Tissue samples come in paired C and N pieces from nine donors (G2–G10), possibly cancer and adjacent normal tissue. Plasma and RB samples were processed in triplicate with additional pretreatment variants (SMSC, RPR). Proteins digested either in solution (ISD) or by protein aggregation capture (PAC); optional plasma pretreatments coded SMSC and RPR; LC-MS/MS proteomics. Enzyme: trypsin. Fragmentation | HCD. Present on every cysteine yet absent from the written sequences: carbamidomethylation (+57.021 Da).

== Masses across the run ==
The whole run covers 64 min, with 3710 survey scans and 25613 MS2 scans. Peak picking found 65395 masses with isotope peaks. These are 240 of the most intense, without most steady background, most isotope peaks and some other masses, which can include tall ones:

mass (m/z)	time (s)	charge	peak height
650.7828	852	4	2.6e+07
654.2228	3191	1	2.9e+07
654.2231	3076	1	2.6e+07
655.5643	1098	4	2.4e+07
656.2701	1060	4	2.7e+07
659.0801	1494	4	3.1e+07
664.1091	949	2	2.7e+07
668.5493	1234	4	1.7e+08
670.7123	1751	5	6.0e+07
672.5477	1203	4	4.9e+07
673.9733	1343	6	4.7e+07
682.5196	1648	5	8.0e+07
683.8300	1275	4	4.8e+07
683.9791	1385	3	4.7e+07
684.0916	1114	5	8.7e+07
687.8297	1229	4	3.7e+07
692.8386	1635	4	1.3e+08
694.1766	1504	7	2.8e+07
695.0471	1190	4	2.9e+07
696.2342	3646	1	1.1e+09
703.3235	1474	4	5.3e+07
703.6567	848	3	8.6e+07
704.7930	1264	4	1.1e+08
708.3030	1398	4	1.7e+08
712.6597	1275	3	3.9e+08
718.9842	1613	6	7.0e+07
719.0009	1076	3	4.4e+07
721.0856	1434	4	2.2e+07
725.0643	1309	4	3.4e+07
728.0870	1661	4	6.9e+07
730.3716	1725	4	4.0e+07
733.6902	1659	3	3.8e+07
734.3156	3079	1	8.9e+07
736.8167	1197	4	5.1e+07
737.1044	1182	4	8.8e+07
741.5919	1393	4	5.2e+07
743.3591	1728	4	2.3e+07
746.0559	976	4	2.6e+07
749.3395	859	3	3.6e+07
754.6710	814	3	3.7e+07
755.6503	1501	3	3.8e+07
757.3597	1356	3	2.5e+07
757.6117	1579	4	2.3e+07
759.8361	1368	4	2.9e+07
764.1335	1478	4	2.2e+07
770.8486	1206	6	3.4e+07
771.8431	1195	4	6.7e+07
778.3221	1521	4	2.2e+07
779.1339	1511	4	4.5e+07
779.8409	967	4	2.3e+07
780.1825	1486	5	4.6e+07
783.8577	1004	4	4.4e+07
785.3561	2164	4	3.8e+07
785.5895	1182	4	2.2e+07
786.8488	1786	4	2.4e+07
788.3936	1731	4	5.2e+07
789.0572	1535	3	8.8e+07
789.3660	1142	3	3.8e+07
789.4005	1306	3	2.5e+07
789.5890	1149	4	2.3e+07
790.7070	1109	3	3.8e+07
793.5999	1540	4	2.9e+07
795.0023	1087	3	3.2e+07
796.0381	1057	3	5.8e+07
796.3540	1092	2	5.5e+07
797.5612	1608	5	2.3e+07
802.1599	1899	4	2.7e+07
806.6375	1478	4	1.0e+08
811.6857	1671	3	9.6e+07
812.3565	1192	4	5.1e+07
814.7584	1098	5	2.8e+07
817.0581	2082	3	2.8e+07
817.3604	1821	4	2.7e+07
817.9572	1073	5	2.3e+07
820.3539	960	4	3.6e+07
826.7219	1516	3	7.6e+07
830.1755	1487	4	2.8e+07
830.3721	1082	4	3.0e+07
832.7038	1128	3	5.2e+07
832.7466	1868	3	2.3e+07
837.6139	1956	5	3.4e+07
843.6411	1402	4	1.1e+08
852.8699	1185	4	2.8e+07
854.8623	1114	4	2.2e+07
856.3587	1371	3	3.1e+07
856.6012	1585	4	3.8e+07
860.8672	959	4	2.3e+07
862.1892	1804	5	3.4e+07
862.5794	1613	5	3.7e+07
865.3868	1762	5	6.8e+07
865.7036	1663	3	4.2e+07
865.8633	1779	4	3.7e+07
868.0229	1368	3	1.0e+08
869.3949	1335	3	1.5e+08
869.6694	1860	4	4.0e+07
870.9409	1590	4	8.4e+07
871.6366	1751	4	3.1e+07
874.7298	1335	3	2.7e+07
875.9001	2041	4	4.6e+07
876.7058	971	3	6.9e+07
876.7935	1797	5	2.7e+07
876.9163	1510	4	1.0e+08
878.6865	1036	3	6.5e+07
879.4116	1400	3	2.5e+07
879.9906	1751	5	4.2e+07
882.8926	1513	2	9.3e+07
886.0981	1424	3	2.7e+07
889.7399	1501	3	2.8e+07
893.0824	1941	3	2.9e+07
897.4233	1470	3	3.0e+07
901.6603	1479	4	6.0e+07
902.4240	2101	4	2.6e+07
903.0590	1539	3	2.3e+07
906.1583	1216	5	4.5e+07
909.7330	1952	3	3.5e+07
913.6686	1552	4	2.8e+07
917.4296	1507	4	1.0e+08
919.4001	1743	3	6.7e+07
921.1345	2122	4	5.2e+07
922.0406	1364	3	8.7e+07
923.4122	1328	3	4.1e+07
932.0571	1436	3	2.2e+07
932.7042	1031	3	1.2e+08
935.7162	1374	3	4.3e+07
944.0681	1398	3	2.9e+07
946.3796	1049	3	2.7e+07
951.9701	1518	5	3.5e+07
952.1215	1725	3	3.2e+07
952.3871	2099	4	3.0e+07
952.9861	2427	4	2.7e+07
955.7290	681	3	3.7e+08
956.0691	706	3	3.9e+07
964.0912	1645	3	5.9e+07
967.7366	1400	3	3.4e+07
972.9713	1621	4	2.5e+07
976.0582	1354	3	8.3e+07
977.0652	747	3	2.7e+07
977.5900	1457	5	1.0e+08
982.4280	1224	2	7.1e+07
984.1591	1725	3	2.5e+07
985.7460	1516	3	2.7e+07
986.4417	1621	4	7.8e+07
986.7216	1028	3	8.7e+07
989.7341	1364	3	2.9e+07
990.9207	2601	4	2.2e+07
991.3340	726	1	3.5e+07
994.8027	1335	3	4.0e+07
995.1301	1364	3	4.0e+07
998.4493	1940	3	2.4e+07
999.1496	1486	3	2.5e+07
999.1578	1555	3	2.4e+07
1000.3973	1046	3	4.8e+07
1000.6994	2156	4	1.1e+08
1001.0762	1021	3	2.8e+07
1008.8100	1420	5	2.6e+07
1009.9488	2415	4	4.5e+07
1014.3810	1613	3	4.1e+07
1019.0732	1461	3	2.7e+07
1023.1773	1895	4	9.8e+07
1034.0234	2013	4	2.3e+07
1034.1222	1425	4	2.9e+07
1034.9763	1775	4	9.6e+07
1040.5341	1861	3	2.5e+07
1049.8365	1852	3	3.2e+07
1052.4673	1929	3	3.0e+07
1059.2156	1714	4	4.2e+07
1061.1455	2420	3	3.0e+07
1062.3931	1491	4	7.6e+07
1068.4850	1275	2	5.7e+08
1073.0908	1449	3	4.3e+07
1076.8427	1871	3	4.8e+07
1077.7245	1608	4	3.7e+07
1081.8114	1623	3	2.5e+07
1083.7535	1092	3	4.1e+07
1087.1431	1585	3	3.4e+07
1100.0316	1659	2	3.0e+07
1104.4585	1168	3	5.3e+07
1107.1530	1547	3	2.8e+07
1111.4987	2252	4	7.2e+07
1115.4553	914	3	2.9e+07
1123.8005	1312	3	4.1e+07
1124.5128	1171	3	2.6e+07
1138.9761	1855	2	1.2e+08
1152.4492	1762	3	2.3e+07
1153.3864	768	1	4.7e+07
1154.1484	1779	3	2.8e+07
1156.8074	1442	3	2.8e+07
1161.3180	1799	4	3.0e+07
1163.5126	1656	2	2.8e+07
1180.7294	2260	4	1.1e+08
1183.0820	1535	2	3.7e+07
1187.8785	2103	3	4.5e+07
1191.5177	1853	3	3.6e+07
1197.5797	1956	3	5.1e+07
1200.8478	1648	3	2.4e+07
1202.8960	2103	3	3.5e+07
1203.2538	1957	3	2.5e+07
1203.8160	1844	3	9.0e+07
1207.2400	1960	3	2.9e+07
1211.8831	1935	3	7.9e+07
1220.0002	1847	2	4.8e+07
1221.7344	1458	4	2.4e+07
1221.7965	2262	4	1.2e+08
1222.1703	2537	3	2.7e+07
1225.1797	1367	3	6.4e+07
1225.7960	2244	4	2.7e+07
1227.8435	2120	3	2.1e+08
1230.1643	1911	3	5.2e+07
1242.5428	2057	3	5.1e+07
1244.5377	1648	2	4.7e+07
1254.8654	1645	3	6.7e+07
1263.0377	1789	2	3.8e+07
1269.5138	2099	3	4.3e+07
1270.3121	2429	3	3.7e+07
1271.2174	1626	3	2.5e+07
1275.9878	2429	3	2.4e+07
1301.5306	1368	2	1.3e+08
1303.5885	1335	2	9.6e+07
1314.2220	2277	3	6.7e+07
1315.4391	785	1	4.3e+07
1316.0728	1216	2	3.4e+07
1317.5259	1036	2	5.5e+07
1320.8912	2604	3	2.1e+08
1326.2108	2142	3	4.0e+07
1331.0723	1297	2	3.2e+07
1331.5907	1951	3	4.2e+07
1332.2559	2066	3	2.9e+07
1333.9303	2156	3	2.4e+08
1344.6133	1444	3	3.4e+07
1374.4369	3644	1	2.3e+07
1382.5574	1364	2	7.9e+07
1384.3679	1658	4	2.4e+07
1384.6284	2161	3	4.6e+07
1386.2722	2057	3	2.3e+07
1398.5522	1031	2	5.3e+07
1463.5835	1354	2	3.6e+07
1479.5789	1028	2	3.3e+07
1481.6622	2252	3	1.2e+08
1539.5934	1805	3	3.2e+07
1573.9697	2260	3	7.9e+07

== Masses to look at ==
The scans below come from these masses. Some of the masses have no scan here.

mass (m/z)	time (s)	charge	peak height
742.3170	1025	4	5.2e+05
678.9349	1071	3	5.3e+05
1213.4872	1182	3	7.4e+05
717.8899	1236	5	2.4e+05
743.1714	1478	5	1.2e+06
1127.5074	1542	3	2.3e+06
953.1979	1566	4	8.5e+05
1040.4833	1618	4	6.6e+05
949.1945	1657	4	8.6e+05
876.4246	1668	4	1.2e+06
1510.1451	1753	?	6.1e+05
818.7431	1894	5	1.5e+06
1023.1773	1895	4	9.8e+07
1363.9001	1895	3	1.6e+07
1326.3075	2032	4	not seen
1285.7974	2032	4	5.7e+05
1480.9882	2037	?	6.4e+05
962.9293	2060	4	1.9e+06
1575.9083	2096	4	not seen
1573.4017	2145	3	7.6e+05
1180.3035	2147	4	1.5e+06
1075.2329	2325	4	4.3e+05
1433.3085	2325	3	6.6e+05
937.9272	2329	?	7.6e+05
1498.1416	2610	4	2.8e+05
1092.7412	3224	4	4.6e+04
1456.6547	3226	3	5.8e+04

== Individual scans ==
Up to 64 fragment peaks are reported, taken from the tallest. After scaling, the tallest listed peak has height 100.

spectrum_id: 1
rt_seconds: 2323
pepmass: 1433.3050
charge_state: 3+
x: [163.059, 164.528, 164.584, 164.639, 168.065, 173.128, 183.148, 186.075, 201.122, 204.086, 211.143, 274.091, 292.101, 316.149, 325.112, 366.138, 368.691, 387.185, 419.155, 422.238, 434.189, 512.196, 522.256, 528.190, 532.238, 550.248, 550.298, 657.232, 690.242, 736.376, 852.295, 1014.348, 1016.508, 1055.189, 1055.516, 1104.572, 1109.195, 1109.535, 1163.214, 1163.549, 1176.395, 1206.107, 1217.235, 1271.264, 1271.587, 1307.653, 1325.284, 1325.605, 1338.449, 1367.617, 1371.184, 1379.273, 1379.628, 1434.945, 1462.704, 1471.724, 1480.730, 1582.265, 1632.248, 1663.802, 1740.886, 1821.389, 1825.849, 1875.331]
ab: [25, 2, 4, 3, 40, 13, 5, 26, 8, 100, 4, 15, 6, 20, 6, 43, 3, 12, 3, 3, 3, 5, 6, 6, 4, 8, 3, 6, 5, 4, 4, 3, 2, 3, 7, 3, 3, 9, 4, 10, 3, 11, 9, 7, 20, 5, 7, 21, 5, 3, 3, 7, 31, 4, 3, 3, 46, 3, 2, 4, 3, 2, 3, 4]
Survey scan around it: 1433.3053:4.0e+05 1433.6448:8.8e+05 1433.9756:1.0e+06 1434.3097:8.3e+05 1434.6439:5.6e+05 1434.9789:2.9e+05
Putative IDs: {"SLDAYPILNQAQALENHTEVQFQK plus an N-glycan near 1541 Da; its composition is open": 0.90}
Marked peaks:
m/z 168.065: HexNAc-2H2O
m/z 173.128: a2+
m/z 183.148: int. PI-CO
m/z 186.075: HexNAc-H2O
m/z 201.122: b2+
m/z 204.086: HexNAc
m/z 211.143: int. PI
m/z 316.149: b3+
m/z 366.138: HexHexNAc
m/z 387.185: b4+
m/z 422.238: y3+
m/z 522.256: a5+
m/z 528.190: Hex2HexNAc
m/z 532.238: b5-H2O+
m/z 550.248: b5+
m/z 550.298: y4+
m/z 1016.508: y8+
m/z 1055.189: Y2+++
m/z 1055.516: Y2+++ isotope
m/z 1109.195: Y3+++
m/z 1109.535: Y3+++ isotope
m/z 1163.214: Y4+++
m/z 1163.549: Y4+++ isotope
m/z 1217.235: Y5+++
m/z 1480.730: Y1++
m/z 1582.265: Y2++

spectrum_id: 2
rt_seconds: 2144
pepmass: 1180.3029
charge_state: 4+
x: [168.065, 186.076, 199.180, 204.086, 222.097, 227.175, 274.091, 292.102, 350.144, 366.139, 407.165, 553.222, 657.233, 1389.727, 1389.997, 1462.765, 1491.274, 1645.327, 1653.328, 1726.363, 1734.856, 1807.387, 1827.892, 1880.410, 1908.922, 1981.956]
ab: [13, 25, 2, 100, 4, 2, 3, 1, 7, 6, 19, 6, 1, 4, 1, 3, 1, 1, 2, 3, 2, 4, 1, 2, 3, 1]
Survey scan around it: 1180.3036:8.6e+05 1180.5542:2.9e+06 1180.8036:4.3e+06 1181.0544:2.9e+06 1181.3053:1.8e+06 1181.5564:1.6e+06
Putative IDs: unidentified

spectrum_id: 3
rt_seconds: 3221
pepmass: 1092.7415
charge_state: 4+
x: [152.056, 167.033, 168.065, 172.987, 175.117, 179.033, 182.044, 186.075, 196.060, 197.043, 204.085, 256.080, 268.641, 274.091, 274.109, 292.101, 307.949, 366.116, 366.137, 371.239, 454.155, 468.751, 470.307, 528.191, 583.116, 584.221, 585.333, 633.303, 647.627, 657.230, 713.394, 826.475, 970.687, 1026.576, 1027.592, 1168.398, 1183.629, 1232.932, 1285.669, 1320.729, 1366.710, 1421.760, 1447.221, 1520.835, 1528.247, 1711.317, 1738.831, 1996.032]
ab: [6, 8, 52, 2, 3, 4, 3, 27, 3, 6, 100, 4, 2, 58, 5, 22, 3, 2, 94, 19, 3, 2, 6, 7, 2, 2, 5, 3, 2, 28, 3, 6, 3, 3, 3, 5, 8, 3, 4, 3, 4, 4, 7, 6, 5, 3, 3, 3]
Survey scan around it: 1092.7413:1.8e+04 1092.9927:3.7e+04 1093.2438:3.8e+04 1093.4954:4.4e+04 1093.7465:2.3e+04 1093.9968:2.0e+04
Putative IDs: {"VSN[+2204.7724]QTLSLFFTVLQDVPVR": 0.90}
Marked peaks:
m/z 168.065: HexNAc-2H2O
m/z 175.117: y1+
m/z 186.075: HexNAc-H2O
m/z 204.085: HexNAc
m/z 274.091: NeuAc-H2O
m/z 292.101: NeuAc
m/z 366.137: HexHexNAc
m/z 371.239: y3+
m/z 470.307: y4+
m/z 528.191: Hex2HexNAc
m/z 585.333: y5+
m/z 657.230: HexHexNAcNeuAc
m/z 713.394: y6+
m/z 826.475: y7+
m/z 1026.576: y9+
m/z 1183.629: Y1++
m/z 1320.729: y11+
m/z 1447.221: Y4++
m/z 1520.835: y13+
m/z 1528.247: Y5++

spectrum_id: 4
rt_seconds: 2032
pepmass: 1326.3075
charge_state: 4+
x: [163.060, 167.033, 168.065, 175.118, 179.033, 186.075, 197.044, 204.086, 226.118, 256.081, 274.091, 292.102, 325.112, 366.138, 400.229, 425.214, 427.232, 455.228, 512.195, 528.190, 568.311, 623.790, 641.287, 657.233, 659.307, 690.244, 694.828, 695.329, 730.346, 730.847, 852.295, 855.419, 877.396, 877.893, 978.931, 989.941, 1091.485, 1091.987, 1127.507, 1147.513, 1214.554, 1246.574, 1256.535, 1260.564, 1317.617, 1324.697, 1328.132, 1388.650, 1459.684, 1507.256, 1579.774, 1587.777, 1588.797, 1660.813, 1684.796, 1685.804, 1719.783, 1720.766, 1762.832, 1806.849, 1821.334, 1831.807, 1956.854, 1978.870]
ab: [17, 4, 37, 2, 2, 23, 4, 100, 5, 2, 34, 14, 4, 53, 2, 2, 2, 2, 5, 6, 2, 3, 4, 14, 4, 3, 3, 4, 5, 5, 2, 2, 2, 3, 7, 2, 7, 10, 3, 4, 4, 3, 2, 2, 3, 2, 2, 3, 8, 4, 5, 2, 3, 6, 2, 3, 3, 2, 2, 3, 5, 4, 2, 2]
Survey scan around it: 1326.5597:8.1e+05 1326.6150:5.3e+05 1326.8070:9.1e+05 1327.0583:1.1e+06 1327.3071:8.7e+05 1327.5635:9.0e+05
Putative IDs: no reliable match

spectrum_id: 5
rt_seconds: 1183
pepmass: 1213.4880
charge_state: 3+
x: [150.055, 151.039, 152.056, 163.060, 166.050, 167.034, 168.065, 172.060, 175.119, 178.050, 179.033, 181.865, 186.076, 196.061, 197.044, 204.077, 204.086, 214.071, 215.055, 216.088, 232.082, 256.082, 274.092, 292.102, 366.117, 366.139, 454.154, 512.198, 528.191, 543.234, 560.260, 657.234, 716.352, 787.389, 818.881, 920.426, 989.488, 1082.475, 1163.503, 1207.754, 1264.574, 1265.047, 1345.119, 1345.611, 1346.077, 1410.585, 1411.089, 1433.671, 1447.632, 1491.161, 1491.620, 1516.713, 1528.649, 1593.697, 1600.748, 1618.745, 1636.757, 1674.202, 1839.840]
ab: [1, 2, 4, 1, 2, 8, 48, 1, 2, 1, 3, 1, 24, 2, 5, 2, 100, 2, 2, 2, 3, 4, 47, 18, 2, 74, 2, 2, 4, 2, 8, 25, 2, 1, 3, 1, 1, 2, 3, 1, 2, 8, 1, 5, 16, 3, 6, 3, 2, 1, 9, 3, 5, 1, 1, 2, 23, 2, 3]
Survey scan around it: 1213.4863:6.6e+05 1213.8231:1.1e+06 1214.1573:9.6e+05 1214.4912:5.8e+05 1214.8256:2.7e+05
Putative IDs: {"GTANTTTAGVPCQR plus an N-glycan near 2205 Da; its composition is open": 0.90}
Marked peaks:
m/z 168.065: HexNAc-2H2O
m/z 175.119: y1+
m/z 186.076: HexNAc-H2O
m/z 204.086: HexNAc
m/z 274.092: NeuAc-H2O
m/z 292.102: NeuAc
m/z 366.139: HexHexNAc
m/z 528.191: Hex2HexNAc
m/z 543.234: y4-NH3+
m/z 560.260: y4+
m/z 657.234: HexHexNAcNeuAc
m/z 716.352: y6+
m/z 787.389: y7+
m/z 818.881: Y1++
m/z 920.426: Y2++
m/z 989.488: y9+
m/z 1082.475: Y4++
m/z 1163.503: Y5++
m/z 1433.671: Y0+
m/z 1636.757: Y1+
m/z 1839.840: Y2+

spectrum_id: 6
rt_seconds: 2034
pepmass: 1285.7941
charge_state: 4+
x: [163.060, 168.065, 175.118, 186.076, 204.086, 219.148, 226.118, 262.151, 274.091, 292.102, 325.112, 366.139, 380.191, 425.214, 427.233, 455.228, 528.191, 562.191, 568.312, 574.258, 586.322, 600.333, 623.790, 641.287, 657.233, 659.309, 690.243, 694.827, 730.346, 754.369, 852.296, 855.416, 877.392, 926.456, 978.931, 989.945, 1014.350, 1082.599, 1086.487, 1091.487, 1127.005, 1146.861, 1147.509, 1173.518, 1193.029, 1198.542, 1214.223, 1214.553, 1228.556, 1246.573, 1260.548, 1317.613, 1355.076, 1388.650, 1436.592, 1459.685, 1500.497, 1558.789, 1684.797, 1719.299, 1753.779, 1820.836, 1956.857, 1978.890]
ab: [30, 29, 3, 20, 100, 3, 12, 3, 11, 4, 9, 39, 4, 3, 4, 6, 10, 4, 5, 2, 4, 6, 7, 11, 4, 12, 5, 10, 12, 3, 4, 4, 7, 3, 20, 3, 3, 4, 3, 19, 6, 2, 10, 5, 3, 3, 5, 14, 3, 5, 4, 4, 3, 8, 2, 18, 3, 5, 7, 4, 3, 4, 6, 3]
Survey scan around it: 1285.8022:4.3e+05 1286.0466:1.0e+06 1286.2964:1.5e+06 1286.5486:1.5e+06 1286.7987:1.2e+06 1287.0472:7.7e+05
Putative IDs: {"EPFVLSCQADVAAAPQPGPQNSSCATLSEYSR, glycosylated (about 1703 Da of glycan, composition uncertain)": 0.90}
Marked peaks:
m/z 168.065: HexNAc-2H2O
m/z 175.118: y1+
m/z 186.076: HexNAc-H2O
m/z 204.086: HexNAc
m/z 226.118: int. PQ
m/z 262.151: y2+
m/z 366.139: HexHexNAc
m/z 380.191: int. PQPG
m/z 425.214: y3+
m/z 455.228: b4-H2O+
m/z 528.191: Hex2HexNAc
m/z 568.312: b5-H2O+
m/z 586.322: b5+
m/z 641.287: y5+
m/z 754.369: y6+
m/z 855.416: y7+
m/z 877.392: y16++
m/z 926.456: y8+
m/z 989.945: y18++
m/z 1086.487: y9+
m/z 1147.509: b10+
m/z 1173.518: y10+
m/z 1214.223: Y1+++
m/z 1214.553: Y1+++ isotope
m/z 1228.556: b11-H2O+
m/z 1246.573: b11+
m/z 1260.548: y11+
m/z 1317.613: b12+
m/z 1388.650: b13+
m/z 1459.685: b14+
m/z 1684.797: b16+
m/z 1719.299: Y0++
m/z 1753.779: y16+
m/z 1978.890: y18+

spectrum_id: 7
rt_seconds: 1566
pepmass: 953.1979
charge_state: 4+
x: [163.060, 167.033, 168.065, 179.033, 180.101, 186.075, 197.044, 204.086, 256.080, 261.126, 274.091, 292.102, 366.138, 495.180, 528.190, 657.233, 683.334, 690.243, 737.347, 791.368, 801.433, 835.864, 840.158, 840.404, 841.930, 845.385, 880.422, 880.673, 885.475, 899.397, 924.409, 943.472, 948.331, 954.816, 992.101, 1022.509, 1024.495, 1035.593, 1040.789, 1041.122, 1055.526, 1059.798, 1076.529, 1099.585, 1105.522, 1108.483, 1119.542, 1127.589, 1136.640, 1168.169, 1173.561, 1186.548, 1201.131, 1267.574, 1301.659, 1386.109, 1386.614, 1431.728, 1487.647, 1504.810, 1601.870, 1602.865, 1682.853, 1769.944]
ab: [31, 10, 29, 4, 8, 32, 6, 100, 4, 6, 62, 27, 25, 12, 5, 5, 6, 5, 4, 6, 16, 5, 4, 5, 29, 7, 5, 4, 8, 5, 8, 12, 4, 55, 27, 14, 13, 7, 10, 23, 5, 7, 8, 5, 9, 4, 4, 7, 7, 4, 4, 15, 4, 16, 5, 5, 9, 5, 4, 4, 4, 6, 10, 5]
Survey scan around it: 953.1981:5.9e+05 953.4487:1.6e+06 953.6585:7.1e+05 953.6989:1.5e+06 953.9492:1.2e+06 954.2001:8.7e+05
Putative IDs: not identified

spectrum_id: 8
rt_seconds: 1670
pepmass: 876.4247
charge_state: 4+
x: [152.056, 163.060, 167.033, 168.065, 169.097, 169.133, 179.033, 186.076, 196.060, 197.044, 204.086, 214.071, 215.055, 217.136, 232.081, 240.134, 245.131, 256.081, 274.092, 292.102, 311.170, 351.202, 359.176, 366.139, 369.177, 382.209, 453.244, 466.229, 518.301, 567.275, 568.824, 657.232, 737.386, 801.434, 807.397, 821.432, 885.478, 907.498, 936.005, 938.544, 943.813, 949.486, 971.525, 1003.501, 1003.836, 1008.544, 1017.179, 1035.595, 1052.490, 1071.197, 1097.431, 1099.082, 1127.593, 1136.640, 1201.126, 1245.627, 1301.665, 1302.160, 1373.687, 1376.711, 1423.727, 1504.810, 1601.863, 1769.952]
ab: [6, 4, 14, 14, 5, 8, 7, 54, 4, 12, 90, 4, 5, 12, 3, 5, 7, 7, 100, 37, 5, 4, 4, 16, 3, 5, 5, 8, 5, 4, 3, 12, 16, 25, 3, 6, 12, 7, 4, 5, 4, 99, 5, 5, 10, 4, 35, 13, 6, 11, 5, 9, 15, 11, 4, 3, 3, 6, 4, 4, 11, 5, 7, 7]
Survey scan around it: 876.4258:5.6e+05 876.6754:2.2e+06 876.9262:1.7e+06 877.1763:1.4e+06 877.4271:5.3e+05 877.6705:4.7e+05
Putative IDs: {"IMNSFGPSAATPAPPGVDTPPPSRPEKK, carrying O-linked sugar of composition HexNAc1Hex1NeuAc1 (+656.228 Da) at an undetermined site": 0.90}
Marked peaks:
m/z 168.065: HexNAc-2H2O
m/z 169.097: int. PA
m/z 186.076: HexNAc-H2O
m/z 204.086: HexNAc
m/z 217.136: a2+
m/z 245.131: b2+
m/z 274.092: NeuAc-H2O
m/z 292.102: NeuAc
m/z 351.202: int. PPGV
m/z 359.176: b3+
m/z 366.139: HexHexNAc
m/z 369.177: int. PGVD
m/z 466.229: int. PPGVD
m/z 518.301: y9++
m/z 567.275: int. PPGVDT
m/z 568.824: y10++
m/z 657.232: HexHexNAcNeuAc
m/z 801.434: y15++
m/z 885.478: y17++
m/z 936.005: y18++
m/z 938.544: y8+
m/z 949.486: Y0+++
m/z 971.525: y19++
m/z 1017.179: Y1+++
m/z 1035.595: y9+
m/z 1099.082: y22++
m/z 1127.593: y23++
m/z 1136.640: y10+
m/z 1201.126: y24++
m/z 1301.665: y26++
m/z 1302.160: y26++ isotope
m/z 1423.727: Y0++
m/z 1504.810: y14+
m/z 1601.863: y15+
m/z 1769.952: y17+

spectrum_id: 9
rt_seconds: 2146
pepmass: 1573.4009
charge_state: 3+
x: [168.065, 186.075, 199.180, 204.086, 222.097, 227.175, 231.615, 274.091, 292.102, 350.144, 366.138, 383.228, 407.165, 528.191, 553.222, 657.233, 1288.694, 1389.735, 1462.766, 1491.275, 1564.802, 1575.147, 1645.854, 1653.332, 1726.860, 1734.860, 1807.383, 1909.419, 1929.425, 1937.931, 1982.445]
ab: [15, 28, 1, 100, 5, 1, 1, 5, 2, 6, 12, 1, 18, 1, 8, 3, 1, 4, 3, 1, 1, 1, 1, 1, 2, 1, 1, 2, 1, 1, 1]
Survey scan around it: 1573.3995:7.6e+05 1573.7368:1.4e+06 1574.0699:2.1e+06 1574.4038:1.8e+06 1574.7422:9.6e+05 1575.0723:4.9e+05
Putative IDs: no peptide assigned

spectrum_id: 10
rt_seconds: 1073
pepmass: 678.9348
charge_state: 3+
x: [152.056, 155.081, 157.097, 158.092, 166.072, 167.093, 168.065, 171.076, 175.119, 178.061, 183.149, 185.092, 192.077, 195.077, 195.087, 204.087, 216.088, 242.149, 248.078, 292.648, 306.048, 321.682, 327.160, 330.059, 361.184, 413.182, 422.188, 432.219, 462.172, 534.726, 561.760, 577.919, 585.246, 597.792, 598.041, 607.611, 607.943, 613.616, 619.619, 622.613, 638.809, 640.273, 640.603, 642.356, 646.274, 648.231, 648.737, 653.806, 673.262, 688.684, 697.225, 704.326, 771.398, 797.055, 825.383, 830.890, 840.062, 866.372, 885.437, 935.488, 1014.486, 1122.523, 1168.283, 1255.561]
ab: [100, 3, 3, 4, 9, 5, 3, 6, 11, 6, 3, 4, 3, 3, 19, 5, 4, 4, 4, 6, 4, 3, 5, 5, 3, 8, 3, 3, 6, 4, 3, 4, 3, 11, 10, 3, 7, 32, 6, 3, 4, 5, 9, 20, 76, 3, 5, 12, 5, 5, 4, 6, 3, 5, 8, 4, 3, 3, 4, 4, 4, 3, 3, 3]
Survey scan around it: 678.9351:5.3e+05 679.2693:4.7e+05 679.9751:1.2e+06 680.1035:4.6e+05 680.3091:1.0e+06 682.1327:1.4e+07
Putative IDs: {"S[+79.9663]RSRDS[+79.9663]GDENEPIQER": 0.55, "SRS[+79.9663]RDS[+79.9663]GDENEPIQER": 0.25, "S[+79.9663]RS[+79.9663]RDSGDENEPIQER": 0.10}
Positional isomers that this scan does not fully resolve.
Marked peaks (best match):
m/z 158.092: y1-NH3+
m/z 175.119: y1+
m/z 292.648: b5-H3PO4++
m/z 321.682: y5++
m/z 432.219: y3+
m/z 462.172: b8-H3PO4++
m/z 642.356: y5+
m/z 646.274: p-H3PO4+++
m/z 648.231: b11-H3PO4++
m/z 648.737: b11-H3PO4++ isotope
m/z 673.262: p-NH3+++
m/z 697.225: b11++
m/z 771.398: y6+
m/z 885.437: y7+
m/z 1014.486: y8+
m/z 1255.561: y11-H3PO4+

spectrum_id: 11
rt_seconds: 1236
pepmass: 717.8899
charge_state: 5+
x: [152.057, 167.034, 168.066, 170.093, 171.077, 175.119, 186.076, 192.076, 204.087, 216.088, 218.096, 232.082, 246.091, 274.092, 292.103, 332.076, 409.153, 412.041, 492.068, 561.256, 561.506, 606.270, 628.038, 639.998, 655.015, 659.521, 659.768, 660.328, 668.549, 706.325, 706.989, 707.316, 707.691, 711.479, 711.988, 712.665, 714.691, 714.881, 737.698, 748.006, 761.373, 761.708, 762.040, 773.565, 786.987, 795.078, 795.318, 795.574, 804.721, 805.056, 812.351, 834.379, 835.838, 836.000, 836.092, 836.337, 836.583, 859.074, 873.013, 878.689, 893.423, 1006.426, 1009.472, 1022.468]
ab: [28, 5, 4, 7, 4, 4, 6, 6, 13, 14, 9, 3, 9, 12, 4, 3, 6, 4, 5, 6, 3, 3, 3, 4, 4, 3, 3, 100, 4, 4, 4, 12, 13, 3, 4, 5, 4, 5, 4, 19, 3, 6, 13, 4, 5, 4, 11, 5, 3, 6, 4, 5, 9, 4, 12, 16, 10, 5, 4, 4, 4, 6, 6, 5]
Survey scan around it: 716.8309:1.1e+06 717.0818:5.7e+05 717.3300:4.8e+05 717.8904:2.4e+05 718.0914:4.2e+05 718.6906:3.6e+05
Putative IDs: {"NMYSGGENVQM[+15.9949]NGDTPHDGGHGGGGHGDCEELQR": 0.60, "something else": 0.40}
Marked peaks:
m/z 175.119: y1+
m/z 218.096: a2+
m/z 246.091: b2+
m/z 409.153: b3+
m/z 786.987: y23+++
m/z 834.379: y6+
m/z 836.000: y24+++
m/z 878.689: y25+++
m/z 1006.426: y8+

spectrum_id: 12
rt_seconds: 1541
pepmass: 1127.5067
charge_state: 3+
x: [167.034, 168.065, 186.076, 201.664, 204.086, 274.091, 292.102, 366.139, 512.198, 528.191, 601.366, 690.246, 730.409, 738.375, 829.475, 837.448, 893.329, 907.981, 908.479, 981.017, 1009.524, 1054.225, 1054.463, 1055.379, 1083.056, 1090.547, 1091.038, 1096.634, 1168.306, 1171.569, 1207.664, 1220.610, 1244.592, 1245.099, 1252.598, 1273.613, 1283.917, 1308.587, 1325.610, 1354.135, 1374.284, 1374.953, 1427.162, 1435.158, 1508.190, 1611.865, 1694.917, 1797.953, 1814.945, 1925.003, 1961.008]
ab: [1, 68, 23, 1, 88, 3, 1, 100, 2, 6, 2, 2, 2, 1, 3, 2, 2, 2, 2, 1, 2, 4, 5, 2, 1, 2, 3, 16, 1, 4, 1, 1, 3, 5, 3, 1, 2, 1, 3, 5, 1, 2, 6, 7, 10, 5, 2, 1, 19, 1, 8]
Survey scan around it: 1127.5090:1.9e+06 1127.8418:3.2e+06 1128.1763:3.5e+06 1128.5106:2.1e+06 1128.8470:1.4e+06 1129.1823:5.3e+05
Putative IDs: {"ANTTQPGIVEGGQVLK with an N-glycan of about 1769 Da, composition not settled": 0.90}
Marked peaks:
m/z 168.065: HexNAc-2H2O
m/z 186.076: HexNAc-H2O
m/z 204.086: HexNAc
m/z 366.139: HexHexNAc
m/z 512.198: HexHexNAcFuc
m/z 528.191: Hex2HexNAc
m/z 601.366: y6+
m/z 730.409: y7+
m/z 829.475: y8+
m/z 907.981: Y1++
m/z 908.479: Y1++ isotope
m/z 981.017: Y1+Fuc++
m/z 1009.524: Y2++
m/z 1090.547: Y3++
m/z 1096.634: y11+
m/z 1171.569: Y4++
m/z 1207.664: y12-NH3+
m/z 1252.598: Y5++
m/z 1611.865: Y0+
m/z 1814.945: Y1+
m/z 1961.008: Y1+Fuc+

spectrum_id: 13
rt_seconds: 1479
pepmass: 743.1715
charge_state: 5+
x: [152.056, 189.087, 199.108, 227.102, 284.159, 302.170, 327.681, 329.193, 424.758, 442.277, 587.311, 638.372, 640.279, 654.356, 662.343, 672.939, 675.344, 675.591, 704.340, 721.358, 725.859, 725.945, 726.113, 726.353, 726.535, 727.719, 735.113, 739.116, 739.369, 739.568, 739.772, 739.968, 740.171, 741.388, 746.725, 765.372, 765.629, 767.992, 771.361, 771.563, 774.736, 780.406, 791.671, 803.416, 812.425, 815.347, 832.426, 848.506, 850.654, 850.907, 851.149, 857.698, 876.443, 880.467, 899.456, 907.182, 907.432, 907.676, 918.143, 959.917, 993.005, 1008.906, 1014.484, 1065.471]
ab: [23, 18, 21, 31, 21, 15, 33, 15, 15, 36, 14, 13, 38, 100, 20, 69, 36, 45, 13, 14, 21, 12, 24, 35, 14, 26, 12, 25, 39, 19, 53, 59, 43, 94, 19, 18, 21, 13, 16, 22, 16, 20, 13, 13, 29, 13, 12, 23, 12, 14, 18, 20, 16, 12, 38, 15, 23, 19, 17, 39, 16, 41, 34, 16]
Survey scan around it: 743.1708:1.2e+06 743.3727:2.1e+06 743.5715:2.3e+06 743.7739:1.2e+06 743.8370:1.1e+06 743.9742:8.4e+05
Putative IDs: {"GRPQAKPIPEAEEAQRPEPVGTSSNADSASPDLGPR": 0.90}
Marked peaks:
m/z 327.681: y6++
m/z 329.193: y3+
m/z 424.758: b8++
m/z 442.277: y4+
m/z 638.372: b6+
m/z 654.356: y6+
m/z 662.343: b18+++
m/z 727.719: b20+++
m/z 739.568: p-H2O^5
m/z 739.772: p-NH3^5
m/z 739.968: p-NH3^5 isotope
m/z 740.171: p-NH3^5 2nd isotope
m/z 741.388: y7+
m/z 746.725: b21+++
m/z 780.406: b22+++
m/z 812.425: y8+
m/z 848.506: b8+
m/z 876.443: b25+++
m/z 899.456: y9+
m/z 993.005: b18++
m/z 1014.484: y10+

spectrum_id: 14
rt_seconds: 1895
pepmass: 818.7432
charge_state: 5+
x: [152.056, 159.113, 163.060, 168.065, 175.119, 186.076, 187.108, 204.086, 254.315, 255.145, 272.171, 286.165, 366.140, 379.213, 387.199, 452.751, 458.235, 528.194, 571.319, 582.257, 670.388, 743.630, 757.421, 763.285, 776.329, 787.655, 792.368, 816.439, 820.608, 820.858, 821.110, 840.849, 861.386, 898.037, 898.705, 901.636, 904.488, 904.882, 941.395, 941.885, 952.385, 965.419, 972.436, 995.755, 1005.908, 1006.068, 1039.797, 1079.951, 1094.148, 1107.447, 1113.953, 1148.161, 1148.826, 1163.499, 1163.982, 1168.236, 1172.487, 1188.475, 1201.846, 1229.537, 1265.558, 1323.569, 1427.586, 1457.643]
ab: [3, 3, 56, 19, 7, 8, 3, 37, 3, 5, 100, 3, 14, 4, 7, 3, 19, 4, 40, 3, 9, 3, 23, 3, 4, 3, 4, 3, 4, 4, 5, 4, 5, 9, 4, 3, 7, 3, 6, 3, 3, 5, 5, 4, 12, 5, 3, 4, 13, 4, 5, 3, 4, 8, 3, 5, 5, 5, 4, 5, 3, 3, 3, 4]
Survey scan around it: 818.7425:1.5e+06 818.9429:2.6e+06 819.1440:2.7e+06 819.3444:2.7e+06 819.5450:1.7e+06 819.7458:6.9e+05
Putative IDs: {"HNN[+1378.4757]DTQHIWESDSNEFSVIADPR": 0.90}
Marked peaks:
m/z 159.113: int. SV-CO
m/z 168.065: HexNAc-2H2O
m/z 175.119: y1+
m/z 186.076: HexNAc-H2O
m/z 187.108: int. SV
m/z 204.086: HexNAc
m/z 255.145: y2-NH3+
m/z 272.171: y2+
m/z 286.165: y5++
m/z 366.140: HexHexNAc
m/z 379.213: y7++
m/z 387.199: y3+
m/z 452.751: y8++
m/z 458.235: y4+
m/z 528.194: Hex2HexNAc
m/z 571.319: y5+
m/z 670.388: y6+
m/z 757.421: y7+
m/z 820.608: Y3++++
m/z 820.858: Y3++++ isotope
m/z 821.110: Y3++++ 2nd isotope
m/z 901.636: Y5++++
m/z 904.488: y8+
m/z 1039.797: Y2+++
m/z 1201.846: Y5+++
m/z 1457.643: Y1++

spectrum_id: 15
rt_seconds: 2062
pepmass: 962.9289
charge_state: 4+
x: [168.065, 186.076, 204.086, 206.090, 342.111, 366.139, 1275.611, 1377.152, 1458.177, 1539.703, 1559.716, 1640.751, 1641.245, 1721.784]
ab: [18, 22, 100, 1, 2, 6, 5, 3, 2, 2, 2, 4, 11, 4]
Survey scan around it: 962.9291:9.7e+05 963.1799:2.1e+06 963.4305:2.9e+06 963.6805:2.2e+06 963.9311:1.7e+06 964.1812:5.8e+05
Putative IDs: none found

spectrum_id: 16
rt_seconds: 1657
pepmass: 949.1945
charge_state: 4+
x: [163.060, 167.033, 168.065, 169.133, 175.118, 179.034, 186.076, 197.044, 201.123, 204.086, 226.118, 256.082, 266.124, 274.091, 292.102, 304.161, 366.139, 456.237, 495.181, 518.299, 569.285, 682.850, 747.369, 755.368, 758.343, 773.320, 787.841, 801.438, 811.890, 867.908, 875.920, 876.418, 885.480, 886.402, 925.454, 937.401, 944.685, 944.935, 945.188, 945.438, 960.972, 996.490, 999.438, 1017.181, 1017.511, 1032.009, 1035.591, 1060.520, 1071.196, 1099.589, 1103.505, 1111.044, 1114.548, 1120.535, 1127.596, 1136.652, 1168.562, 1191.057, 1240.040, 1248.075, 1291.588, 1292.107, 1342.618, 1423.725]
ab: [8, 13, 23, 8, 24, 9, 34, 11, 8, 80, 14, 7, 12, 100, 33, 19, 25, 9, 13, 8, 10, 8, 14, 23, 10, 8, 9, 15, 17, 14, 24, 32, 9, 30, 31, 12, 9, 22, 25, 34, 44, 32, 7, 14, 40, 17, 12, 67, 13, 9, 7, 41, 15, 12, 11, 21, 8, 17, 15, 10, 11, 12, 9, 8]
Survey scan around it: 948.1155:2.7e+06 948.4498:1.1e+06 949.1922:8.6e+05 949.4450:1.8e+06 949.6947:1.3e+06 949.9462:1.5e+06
Putative IDs: not identified

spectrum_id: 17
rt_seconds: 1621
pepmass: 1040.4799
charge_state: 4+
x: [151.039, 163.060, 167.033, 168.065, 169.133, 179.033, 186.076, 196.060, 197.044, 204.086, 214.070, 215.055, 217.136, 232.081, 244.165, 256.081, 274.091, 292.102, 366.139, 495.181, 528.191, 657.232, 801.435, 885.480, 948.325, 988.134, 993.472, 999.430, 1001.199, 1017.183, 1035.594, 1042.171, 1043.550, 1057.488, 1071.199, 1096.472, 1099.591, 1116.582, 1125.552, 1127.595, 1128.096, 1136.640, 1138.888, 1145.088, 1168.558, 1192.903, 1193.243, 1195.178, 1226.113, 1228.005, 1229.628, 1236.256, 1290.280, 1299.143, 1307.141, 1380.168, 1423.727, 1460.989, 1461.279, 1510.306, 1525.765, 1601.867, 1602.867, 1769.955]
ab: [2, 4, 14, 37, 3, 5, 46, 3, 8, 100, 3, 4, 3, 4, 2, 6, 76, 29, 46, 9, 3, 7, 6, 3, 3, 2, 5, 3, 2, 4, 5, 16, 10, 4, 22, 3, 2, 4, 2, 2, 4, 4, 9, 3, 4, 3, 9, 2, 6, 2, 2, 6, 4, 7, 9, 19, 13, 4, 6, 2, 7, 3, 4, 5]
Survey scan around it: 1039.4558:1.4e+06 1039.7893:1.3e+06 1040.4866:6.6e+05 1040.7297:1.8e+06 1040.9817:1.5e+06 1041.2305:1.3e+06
Putative IDs: unknown

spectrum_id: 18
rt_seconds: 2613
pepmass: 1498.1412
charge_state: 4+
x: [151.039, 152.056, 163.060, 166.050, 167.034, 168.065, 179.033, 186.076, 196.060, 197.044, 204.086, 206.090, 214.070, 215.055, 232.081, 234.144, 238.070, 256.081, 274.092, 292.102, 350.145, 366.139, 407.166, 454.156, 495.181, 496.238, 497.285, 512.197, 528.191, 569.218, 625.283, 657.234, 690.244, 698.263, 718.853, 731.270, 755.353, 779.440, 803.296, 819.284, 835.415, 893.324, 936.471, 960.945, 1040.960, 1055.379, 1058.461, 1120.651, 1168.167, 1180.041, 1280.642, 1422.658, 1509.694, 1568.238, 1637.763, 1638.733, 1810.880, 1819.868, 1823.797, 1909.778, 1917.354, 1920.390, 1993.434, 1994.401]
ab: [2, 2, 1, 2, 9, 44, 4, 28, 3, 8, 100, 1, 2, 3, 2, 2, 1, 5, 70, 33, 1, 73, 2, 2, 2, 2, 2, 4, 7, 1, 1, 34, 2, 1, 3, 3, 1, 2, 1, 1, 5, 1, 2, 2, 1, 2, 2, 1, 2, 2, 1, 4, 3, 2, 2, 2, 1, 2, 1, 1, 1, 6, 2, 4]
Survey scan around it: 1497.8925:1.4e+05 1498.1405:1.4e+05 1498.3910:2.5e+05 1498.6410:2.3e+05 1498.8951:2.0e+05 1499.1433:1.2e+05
Putative IDs: {"AN[+2350.8304]TSQPGVLQGGAVYLCPWGASPTQCTPIEFDSK via the M+2 peak": 0.90}
Marked peaks:
m/z 168.065: HexNAc-2H2O
m/z 186.076: HexNAc-H2O
m/z 204.086: HexNAc
m/z 234.144: y2+
m/z 274.092: NeuAc-H2O
m/z 292.102: NeuAc
m/z 366.139: HexHexNAc
m/z 496.238: y4+
m/z 512.197: HexHexNAcFuc
m/z 528.191: Hex2HexNAc
m/z 625.283: y5+
m/z 657.234: HexHexNAcNeuAc
m/z 755.353: y13++
m/z 835.415: y7+
m/z 936.471: y8+
m/z 960.945: y17++
m/z 1040.960: y18++
m/z 1280.642: b14+
m/z 1422.658: y12+
m/z 1509.694: y13+
m/z 1568.238: y29++
m/z 1637.763: y15+
m/z 1823.797: y16+
m/z 1920.390: Y1++
m/z 1993.434: Y1+Fuc++

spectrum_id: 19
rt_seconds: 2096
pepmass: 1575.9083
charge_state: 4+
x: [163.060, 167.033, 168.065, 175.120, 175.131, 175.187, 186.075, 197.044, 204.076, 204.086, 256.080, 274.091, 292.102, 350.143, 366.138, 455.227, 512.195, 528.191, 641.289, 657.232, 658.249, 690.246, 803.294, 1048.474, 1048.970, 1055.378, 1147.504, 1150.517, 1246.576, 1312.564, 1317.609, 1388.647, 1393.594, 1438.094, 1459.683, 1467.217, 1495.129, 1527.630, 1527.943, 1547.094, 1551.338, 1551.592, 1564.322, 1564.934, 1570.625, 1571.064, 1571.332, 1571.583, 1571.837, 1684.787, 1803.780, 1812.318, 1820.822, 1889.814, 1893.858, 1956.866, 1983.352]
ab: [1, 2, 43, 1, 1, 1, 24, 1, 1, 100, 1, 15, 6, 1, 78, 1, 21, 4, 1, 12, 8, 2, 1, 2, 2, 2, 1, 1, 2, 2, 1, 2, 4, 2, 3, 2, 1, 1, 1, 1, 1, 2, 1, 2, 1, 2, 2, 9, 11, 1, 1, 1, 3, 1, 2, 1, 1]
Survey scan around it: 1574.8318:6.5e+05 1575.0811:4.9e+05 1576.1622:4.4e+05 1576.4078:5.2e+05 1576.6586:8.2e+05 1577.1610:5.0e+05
Putative IDs: {"EPFVLSCQADVAAAPQPGPQNSSCATLSEYSR, glycosylated (about 2862 Da of glycan, composition uncertain), taking the precursor as the M+1 isotope peak": 0.90}
Marked peaks:
m/z 168.065: HexNAc-2H2O
m/z 175.120: y1+
m/z 186.075: HexNAc-H2O
m/z 204.086: HexNAc
m/z 274.091: NeuAc-H2O
m/z 292.102: NeuAc
m/z 366.138: HexHexNAc
m/z 455.227: b4-H2O+
m/z 512.195: HexHexNAcFuc
m/z 528.191: Hex2HexNAc
m/z 641.289: y5+
m/z 657.232: HexHexNAcNeuAc
m/z 1147.504: b10+
m/z 1246.576: b11+
m/z 1317.609: b12+
m/z 1388.647: b13+
m/z 1459.683: b14+
m/z 1684.787: b16+
m/z 1820.822: Y1++
m/z 1893.858: Y1+Fuc++

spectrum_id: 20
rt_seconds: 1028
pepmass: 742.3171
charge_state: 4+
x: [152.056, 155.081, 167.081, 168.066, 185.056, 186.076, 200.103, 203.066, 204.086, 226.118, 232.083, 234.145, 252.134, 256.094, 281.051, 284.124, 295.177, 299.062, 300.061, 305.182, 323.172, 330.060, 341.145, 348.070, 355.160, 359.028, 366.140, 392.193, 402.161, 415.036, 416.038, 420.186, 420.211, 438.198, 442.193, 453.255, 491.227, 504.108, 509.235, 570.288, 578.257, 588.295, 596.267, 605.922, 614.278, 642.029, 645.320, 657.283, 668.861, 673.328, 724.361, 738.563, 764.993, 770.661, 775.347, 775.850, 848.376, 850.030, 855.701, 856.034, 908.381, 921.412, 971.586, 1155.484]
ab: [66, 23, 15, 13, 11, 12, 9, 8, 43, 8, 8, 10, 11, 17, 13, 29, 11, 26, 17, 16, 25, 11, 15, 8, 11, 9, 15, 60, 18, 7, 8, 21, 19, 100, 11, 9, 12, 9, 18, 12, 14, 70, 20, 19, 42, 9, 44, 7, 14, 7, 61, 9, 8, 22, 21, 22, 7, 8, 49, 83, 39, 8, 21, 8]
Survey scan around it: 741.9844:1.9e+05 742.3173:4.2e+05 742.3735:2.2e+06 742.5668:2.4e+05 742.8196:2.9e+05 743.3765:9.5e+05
Putative IDs: {"DSAQPSAPNGPEPGGSDQEHSPHHQCSR": 0.60, "something else": 0.40}
Marked peaks:
m/z 185.056: b2-H2O+
m/z 203.066: b2+
m/z 256.094: b3-H2O+
m/z 402.161: b4+
m/z 605.922: y16+++
m/z 657.283: b7+
m/z 770.661: y21+++
m/z 855.701: y24+++
m/z 856.034: y24+++ isotope
m/z 908.381: y16++
m/z 921.412: y7+
m/z 1155.484: y21++

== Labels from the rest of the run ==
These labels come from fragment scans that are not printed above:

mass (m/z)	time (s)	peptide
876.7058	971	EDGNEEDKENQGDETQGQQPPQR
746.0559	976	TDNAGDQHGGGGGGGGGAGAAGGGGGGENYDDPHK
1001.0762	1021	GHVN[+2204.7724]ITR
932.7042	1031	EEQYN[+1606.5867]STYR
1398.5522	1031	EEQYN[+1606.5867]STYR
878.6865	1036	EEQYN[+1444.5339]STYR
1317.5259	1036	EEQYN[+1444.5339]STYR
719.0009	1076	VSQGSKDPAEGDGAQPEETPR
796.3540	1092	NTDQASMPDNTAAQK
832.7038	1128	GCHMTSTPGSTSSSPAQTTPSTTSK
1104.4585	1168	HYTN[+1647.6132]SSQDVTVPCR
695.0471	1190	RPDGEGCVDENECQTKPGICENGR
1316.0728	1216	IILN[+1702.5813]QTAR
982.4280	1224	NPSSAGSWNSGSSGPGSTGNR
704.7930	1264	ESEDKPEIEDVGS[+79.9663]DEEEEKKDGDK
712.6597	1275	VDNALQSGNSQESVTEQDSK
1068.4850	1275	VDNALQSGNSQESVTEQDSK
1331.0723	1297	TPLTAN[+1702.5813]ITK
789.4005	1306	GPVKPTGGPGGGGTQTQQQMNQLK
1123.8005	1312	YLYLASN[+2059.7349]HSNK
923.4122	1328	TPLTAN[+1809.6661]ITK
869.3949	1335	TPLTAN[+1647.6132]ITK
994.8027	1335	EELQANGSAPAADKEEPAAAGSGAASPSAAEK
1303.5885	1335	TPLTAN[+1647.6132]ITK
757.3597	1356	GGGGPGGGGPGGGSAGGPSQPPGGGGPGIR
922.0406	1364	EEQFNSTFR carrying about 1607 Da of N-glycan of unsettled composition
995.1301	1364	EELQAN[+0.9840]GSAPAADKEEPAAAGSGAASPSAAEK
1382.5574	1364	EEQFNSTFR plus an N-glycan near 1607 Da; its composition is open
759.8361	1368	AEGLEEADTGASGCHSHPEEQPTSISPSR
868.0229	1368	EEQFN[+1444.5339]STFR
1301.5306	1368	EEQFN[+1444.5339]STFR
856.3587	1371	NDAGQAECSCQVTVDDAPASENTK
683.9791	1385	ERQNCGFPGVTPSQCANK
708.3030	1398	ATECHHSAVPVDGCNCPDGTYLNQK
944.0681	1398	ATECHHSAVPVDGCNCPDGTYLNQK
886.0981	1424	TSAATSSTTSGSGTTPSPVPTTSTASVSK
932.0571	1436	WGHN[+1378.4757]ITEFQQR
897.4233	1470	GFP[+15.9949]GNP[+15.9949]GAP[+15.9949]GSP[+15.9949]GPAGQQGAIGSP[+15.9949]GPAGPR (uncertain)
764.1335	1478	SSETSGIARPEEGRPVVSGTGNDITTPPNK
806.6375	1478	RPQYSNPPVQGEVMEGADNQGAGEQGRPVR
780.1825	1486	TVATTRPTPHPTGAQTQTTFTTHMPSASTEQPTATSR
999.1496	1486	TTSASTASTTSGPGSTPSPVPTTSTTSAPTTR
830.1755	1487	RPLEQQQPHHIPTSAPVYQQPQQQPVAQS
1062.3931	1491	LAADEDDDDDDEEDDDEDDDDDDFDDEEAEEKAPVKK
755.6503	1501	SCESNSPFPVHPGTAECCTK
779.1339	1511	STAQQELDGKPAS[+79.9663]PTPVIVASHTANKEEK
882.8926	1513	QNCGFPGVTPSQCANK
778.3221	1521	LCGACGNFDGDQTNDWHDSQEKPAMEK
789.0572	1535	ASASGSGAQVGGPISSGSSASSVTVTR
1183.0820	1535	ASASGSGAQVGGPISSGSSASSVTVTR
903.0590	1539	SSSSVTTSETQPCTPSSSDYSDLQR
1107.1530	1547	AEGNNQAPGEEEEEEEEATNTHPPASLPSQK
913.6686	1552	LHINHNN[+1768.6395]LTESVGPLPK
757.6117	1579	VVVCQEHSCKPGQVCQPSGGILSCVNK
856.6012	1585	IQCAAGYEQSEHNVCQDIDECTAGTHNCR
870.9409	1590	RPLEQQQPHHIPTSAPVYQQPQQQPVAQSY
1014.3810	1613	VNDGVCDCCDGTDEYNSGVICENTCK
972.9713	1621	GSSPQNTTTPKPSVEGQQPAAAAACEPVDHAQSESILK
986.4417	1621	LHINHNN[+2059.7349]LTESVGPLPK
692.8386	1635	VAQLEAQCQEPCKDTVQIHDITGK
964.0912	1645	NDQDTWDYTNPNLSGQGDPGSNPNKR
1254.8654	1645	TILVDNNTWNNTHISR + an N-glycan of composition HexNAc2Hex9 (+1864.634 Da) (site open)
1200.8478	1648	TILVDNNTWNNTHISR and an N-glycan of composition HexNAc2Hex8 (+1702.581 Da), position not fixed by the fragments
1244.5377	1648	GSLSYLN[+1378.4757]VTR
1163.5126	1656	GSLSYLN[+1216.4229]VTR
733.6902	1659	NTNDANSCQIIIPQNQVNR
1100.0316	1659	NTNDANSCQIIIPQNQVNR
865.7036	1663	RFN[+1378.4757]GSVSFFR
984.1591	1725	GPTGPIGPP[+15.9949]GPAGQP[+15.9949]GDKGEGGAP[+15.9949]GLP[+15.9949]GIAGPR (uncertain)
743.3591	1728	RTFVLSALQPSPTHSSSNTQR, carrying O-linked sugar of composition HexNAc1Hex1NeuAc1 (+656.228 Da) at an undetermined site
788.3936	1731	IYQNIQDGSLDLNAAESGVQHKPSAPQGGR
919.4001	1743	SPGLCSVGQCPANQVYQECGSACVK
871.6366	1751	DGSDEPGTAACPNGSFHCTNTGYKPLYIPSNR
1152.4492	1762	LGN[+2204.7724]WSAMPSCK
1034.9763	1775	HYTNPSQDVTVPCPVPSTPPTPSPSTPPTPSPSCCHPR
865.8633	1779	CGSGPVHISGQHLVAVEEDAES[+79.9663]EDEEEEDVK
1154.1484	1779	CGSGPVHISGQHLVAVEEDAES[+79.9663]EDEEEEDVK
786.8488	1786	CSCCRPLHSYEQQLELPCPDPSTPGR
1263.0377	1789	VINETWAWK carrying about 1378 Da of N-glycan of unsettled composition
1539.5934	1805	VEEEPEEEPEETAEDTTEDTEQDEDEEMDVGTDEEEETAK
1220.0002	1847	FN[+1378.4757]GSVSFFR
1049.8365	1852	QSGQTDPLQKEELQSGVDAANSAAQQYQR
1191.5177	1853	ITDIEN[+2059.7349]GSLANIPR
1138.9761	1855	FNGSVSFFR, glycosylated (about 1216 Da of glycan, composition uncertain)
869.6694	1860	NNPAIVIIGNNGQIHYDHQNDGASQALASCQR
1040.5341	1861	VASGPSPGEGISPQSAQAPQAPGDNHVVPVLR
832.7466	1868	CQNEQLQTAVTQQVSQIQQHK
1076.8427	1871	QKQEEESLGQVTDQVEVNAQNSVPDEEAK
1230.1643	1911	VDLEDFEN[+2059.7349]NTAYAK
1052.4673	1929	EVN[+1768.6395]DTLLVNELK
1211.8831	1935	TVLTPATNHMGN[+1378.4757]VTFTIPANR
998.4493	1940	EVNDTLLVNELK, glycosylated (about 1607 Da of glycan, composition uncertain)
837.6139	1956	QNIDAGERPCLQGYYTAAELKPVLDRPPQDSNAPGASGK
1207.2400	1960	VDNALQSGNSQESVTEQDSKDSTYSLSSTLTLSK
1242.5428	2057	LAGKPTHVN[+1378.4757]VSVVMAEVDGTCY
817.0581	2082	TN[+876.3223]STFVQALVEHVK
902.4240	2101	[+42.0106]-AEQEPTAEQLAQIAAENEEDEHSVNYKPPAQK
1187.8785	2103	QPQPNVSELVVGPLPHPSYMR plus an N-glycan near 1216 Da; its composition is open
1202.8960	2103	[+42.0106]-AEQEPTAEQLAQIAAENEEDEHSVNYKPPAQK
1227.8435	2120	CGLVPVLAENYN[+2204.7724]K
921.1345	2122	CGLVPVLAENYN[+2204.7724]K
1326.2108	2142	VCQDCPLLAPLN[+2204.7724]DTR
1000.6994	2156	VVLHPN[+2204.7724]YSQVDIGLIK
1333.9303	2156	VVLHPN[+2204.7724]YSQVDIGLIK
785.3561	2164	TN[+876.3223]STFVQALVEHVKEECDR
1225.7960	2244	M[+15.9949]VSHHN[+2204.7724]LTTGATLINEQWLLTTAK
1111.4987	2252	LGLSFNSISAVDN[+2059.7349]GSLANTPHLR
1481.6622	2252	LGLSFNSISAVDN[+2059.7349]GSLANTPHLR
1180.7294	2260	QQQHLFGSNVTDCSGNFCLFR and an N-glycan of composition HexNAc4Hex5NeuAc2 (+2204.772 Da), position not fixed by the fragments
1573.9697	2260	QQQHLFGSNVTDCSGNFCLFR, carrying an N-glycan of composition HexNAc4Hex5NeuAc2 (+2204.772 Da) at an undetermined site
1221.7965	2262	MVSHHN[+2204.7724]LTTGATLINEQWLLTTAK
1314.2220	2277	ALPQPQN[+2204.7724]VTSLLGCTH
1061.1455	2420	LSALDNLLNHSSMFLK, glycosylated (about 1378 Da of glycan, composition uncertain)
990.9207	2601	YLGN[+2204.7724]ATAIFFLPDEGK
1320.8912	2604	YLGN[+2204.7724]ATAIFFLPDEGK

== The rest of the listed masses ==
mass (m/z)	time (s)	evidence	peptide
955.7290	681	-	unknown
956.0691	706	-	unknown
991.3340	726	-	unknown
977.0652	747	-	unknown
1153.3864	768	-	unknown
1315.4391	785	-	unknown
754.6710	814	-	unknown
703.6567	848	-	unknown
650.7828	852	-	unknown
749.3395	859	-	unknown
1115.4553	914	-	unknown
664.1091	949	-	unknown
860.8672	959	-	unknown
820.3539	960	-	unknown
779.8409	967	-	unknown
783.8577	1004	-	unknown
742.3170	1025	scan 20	DSAQPSAPNGPEPGGSDQEHSPHHQCSR (uncertain)
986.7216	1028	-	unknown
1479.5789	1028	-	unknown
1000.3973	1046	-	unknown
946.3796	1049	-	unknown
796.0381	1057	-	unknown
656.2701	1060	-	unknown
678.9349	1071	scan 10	S[+79.9663]RSRDS[+79.9663]GDENEPIQER (site uncertain)
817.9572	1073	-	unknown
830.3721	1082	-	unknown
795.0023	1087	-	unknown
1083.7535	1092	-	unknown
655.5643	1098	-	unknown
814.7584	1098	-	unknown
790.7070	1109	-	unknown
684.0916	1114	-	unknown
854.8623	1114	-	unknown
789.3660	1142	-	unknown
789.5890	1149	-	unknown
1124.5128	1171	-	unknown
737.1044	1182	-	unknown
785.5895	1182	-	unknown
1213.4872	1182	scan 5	GTANTTTAGVPCQR with an N-glycan of about 2205 Da, composition not settled
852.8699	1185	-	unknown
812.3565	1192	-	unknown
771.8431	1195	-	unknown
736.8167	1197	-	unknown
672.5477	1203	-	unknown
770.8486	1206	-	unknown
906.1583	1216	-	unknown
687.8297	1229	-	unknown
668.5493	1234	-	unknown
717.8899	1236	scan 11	NMYSGGENVQM[+15.9949]NGDTPHDGGHGGGGHGDCEELQR (uncertain)
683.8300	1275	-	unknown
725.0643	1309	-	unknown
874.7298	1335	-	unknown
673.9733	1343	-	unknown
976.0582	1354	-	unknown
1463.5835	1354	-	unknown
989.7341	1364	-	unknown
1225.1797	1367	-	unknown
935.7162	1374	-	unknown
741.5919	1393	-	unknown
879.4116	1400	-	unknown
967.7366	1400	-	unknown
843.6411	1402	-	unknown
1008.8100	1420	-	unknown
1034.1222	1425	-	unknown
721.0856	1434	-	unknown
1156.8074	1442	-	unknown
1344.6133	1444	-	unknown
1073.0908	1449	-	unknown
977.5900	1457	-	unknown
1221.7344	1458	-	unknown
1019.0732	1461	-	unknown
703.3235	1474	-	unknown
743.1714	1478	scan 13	GRPQAKPIPEAEEAQRPEPVGTSSNADSASPDLGPR
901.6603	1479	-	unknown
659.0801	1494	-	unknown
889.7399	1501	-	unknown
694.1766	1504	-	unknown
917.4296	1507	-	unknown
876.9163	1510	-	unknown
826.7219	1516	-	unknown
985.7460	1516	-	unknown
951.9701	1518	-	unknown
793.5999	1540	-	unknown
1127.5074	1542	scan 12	ANTTQPGIVEGGQVLK, glycosylated (about 1769 Da of glycan, composition uncertain)
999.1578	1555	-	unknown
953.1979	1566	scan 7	unknown
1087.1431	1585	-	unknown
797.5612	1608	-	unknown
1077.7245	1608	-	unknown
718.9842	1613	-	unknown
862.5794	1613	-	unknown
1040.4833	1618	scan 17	unknown
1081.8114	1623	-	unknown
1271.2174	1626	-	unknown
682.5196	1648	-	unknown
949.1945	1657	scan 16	unknown
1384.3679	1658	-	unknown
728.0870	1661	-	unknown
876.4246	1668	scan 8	IMNSFGPSAATPAPPGVDTPPPSRPEKK with O-linked sugar of composition HexNAc1Hex1NeuAc1 (+656.228 Da) (unlocalised)
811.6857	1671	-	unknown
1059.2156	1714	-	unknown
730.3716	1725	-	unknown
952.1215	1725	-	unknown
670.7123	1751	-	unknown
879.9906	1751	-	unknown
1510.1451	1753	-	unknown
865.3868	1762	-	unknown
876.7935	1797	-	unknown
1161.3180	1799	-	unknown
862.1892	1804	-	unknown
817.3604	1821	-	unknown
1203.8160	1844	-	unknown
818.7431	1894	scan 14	HNN[+1378.4757]DTQHIWESDSNEFSVIADPR
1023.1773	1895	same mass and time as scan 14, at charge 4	HNN[+1378.4757]DTQHIWESDSNEFSVIADPR
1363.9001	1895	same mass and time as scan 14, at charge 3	HNN[+1378.4757]DTQHIWESDSNEFSVIADPR
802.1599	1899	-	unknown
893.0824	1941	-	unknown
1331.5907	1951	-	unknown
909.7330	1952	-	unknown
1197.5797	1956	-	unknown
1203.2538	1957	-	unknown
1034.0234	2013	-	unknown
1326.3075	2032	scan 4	unknown
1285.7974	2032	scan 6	EPFVLSCQADVAAAPQPGPQNSSCATLSEYSR carrying about 1703 Da of N-glycan of unsettled composition
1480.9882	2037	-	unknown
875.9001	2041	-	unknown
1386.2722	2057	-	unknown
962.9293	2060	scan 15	unknown
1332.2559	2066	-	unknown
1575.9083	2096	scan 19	EPFVLSCQADVAAAPQPGPQNSSCATLSEYSR carrying about 2862 Da of N-glycan of unsettled composition, taking the precursor as the M+1 isotope peak
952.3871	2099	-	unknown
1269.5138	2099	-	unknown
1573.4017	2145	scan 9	unknown
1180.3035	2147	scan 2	unknown
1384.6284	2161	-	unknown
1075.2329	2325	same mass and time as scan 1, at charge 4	SLDAYPILNQAQALENHTEVQFQK with an N-glycan of about 1541 Da, composition not settled
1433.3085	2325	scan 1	SLDAYPILNQAQALENHTEVQFQK, glycosylated (about 1541 Da of glycan, composition uncertain)
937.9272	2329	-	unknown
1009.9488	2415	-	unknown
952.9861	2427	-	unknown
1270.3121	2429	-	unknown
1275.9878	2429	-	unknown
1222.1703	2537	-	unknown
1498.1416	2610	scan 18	AN[+2350.8304]TSQPGVLQGGAVYLCPWGASPTQCTPIEFDSK via the M+2 peak
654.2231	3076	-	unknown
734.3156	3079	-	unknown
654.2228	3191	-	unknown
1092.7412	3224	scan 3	VSN[+2204.7724]QTLSLFFTVLQDVPVR
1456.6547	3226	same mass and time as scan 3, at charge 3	VSN[+2204.7724]QTLSLFFTVLQDVPVR
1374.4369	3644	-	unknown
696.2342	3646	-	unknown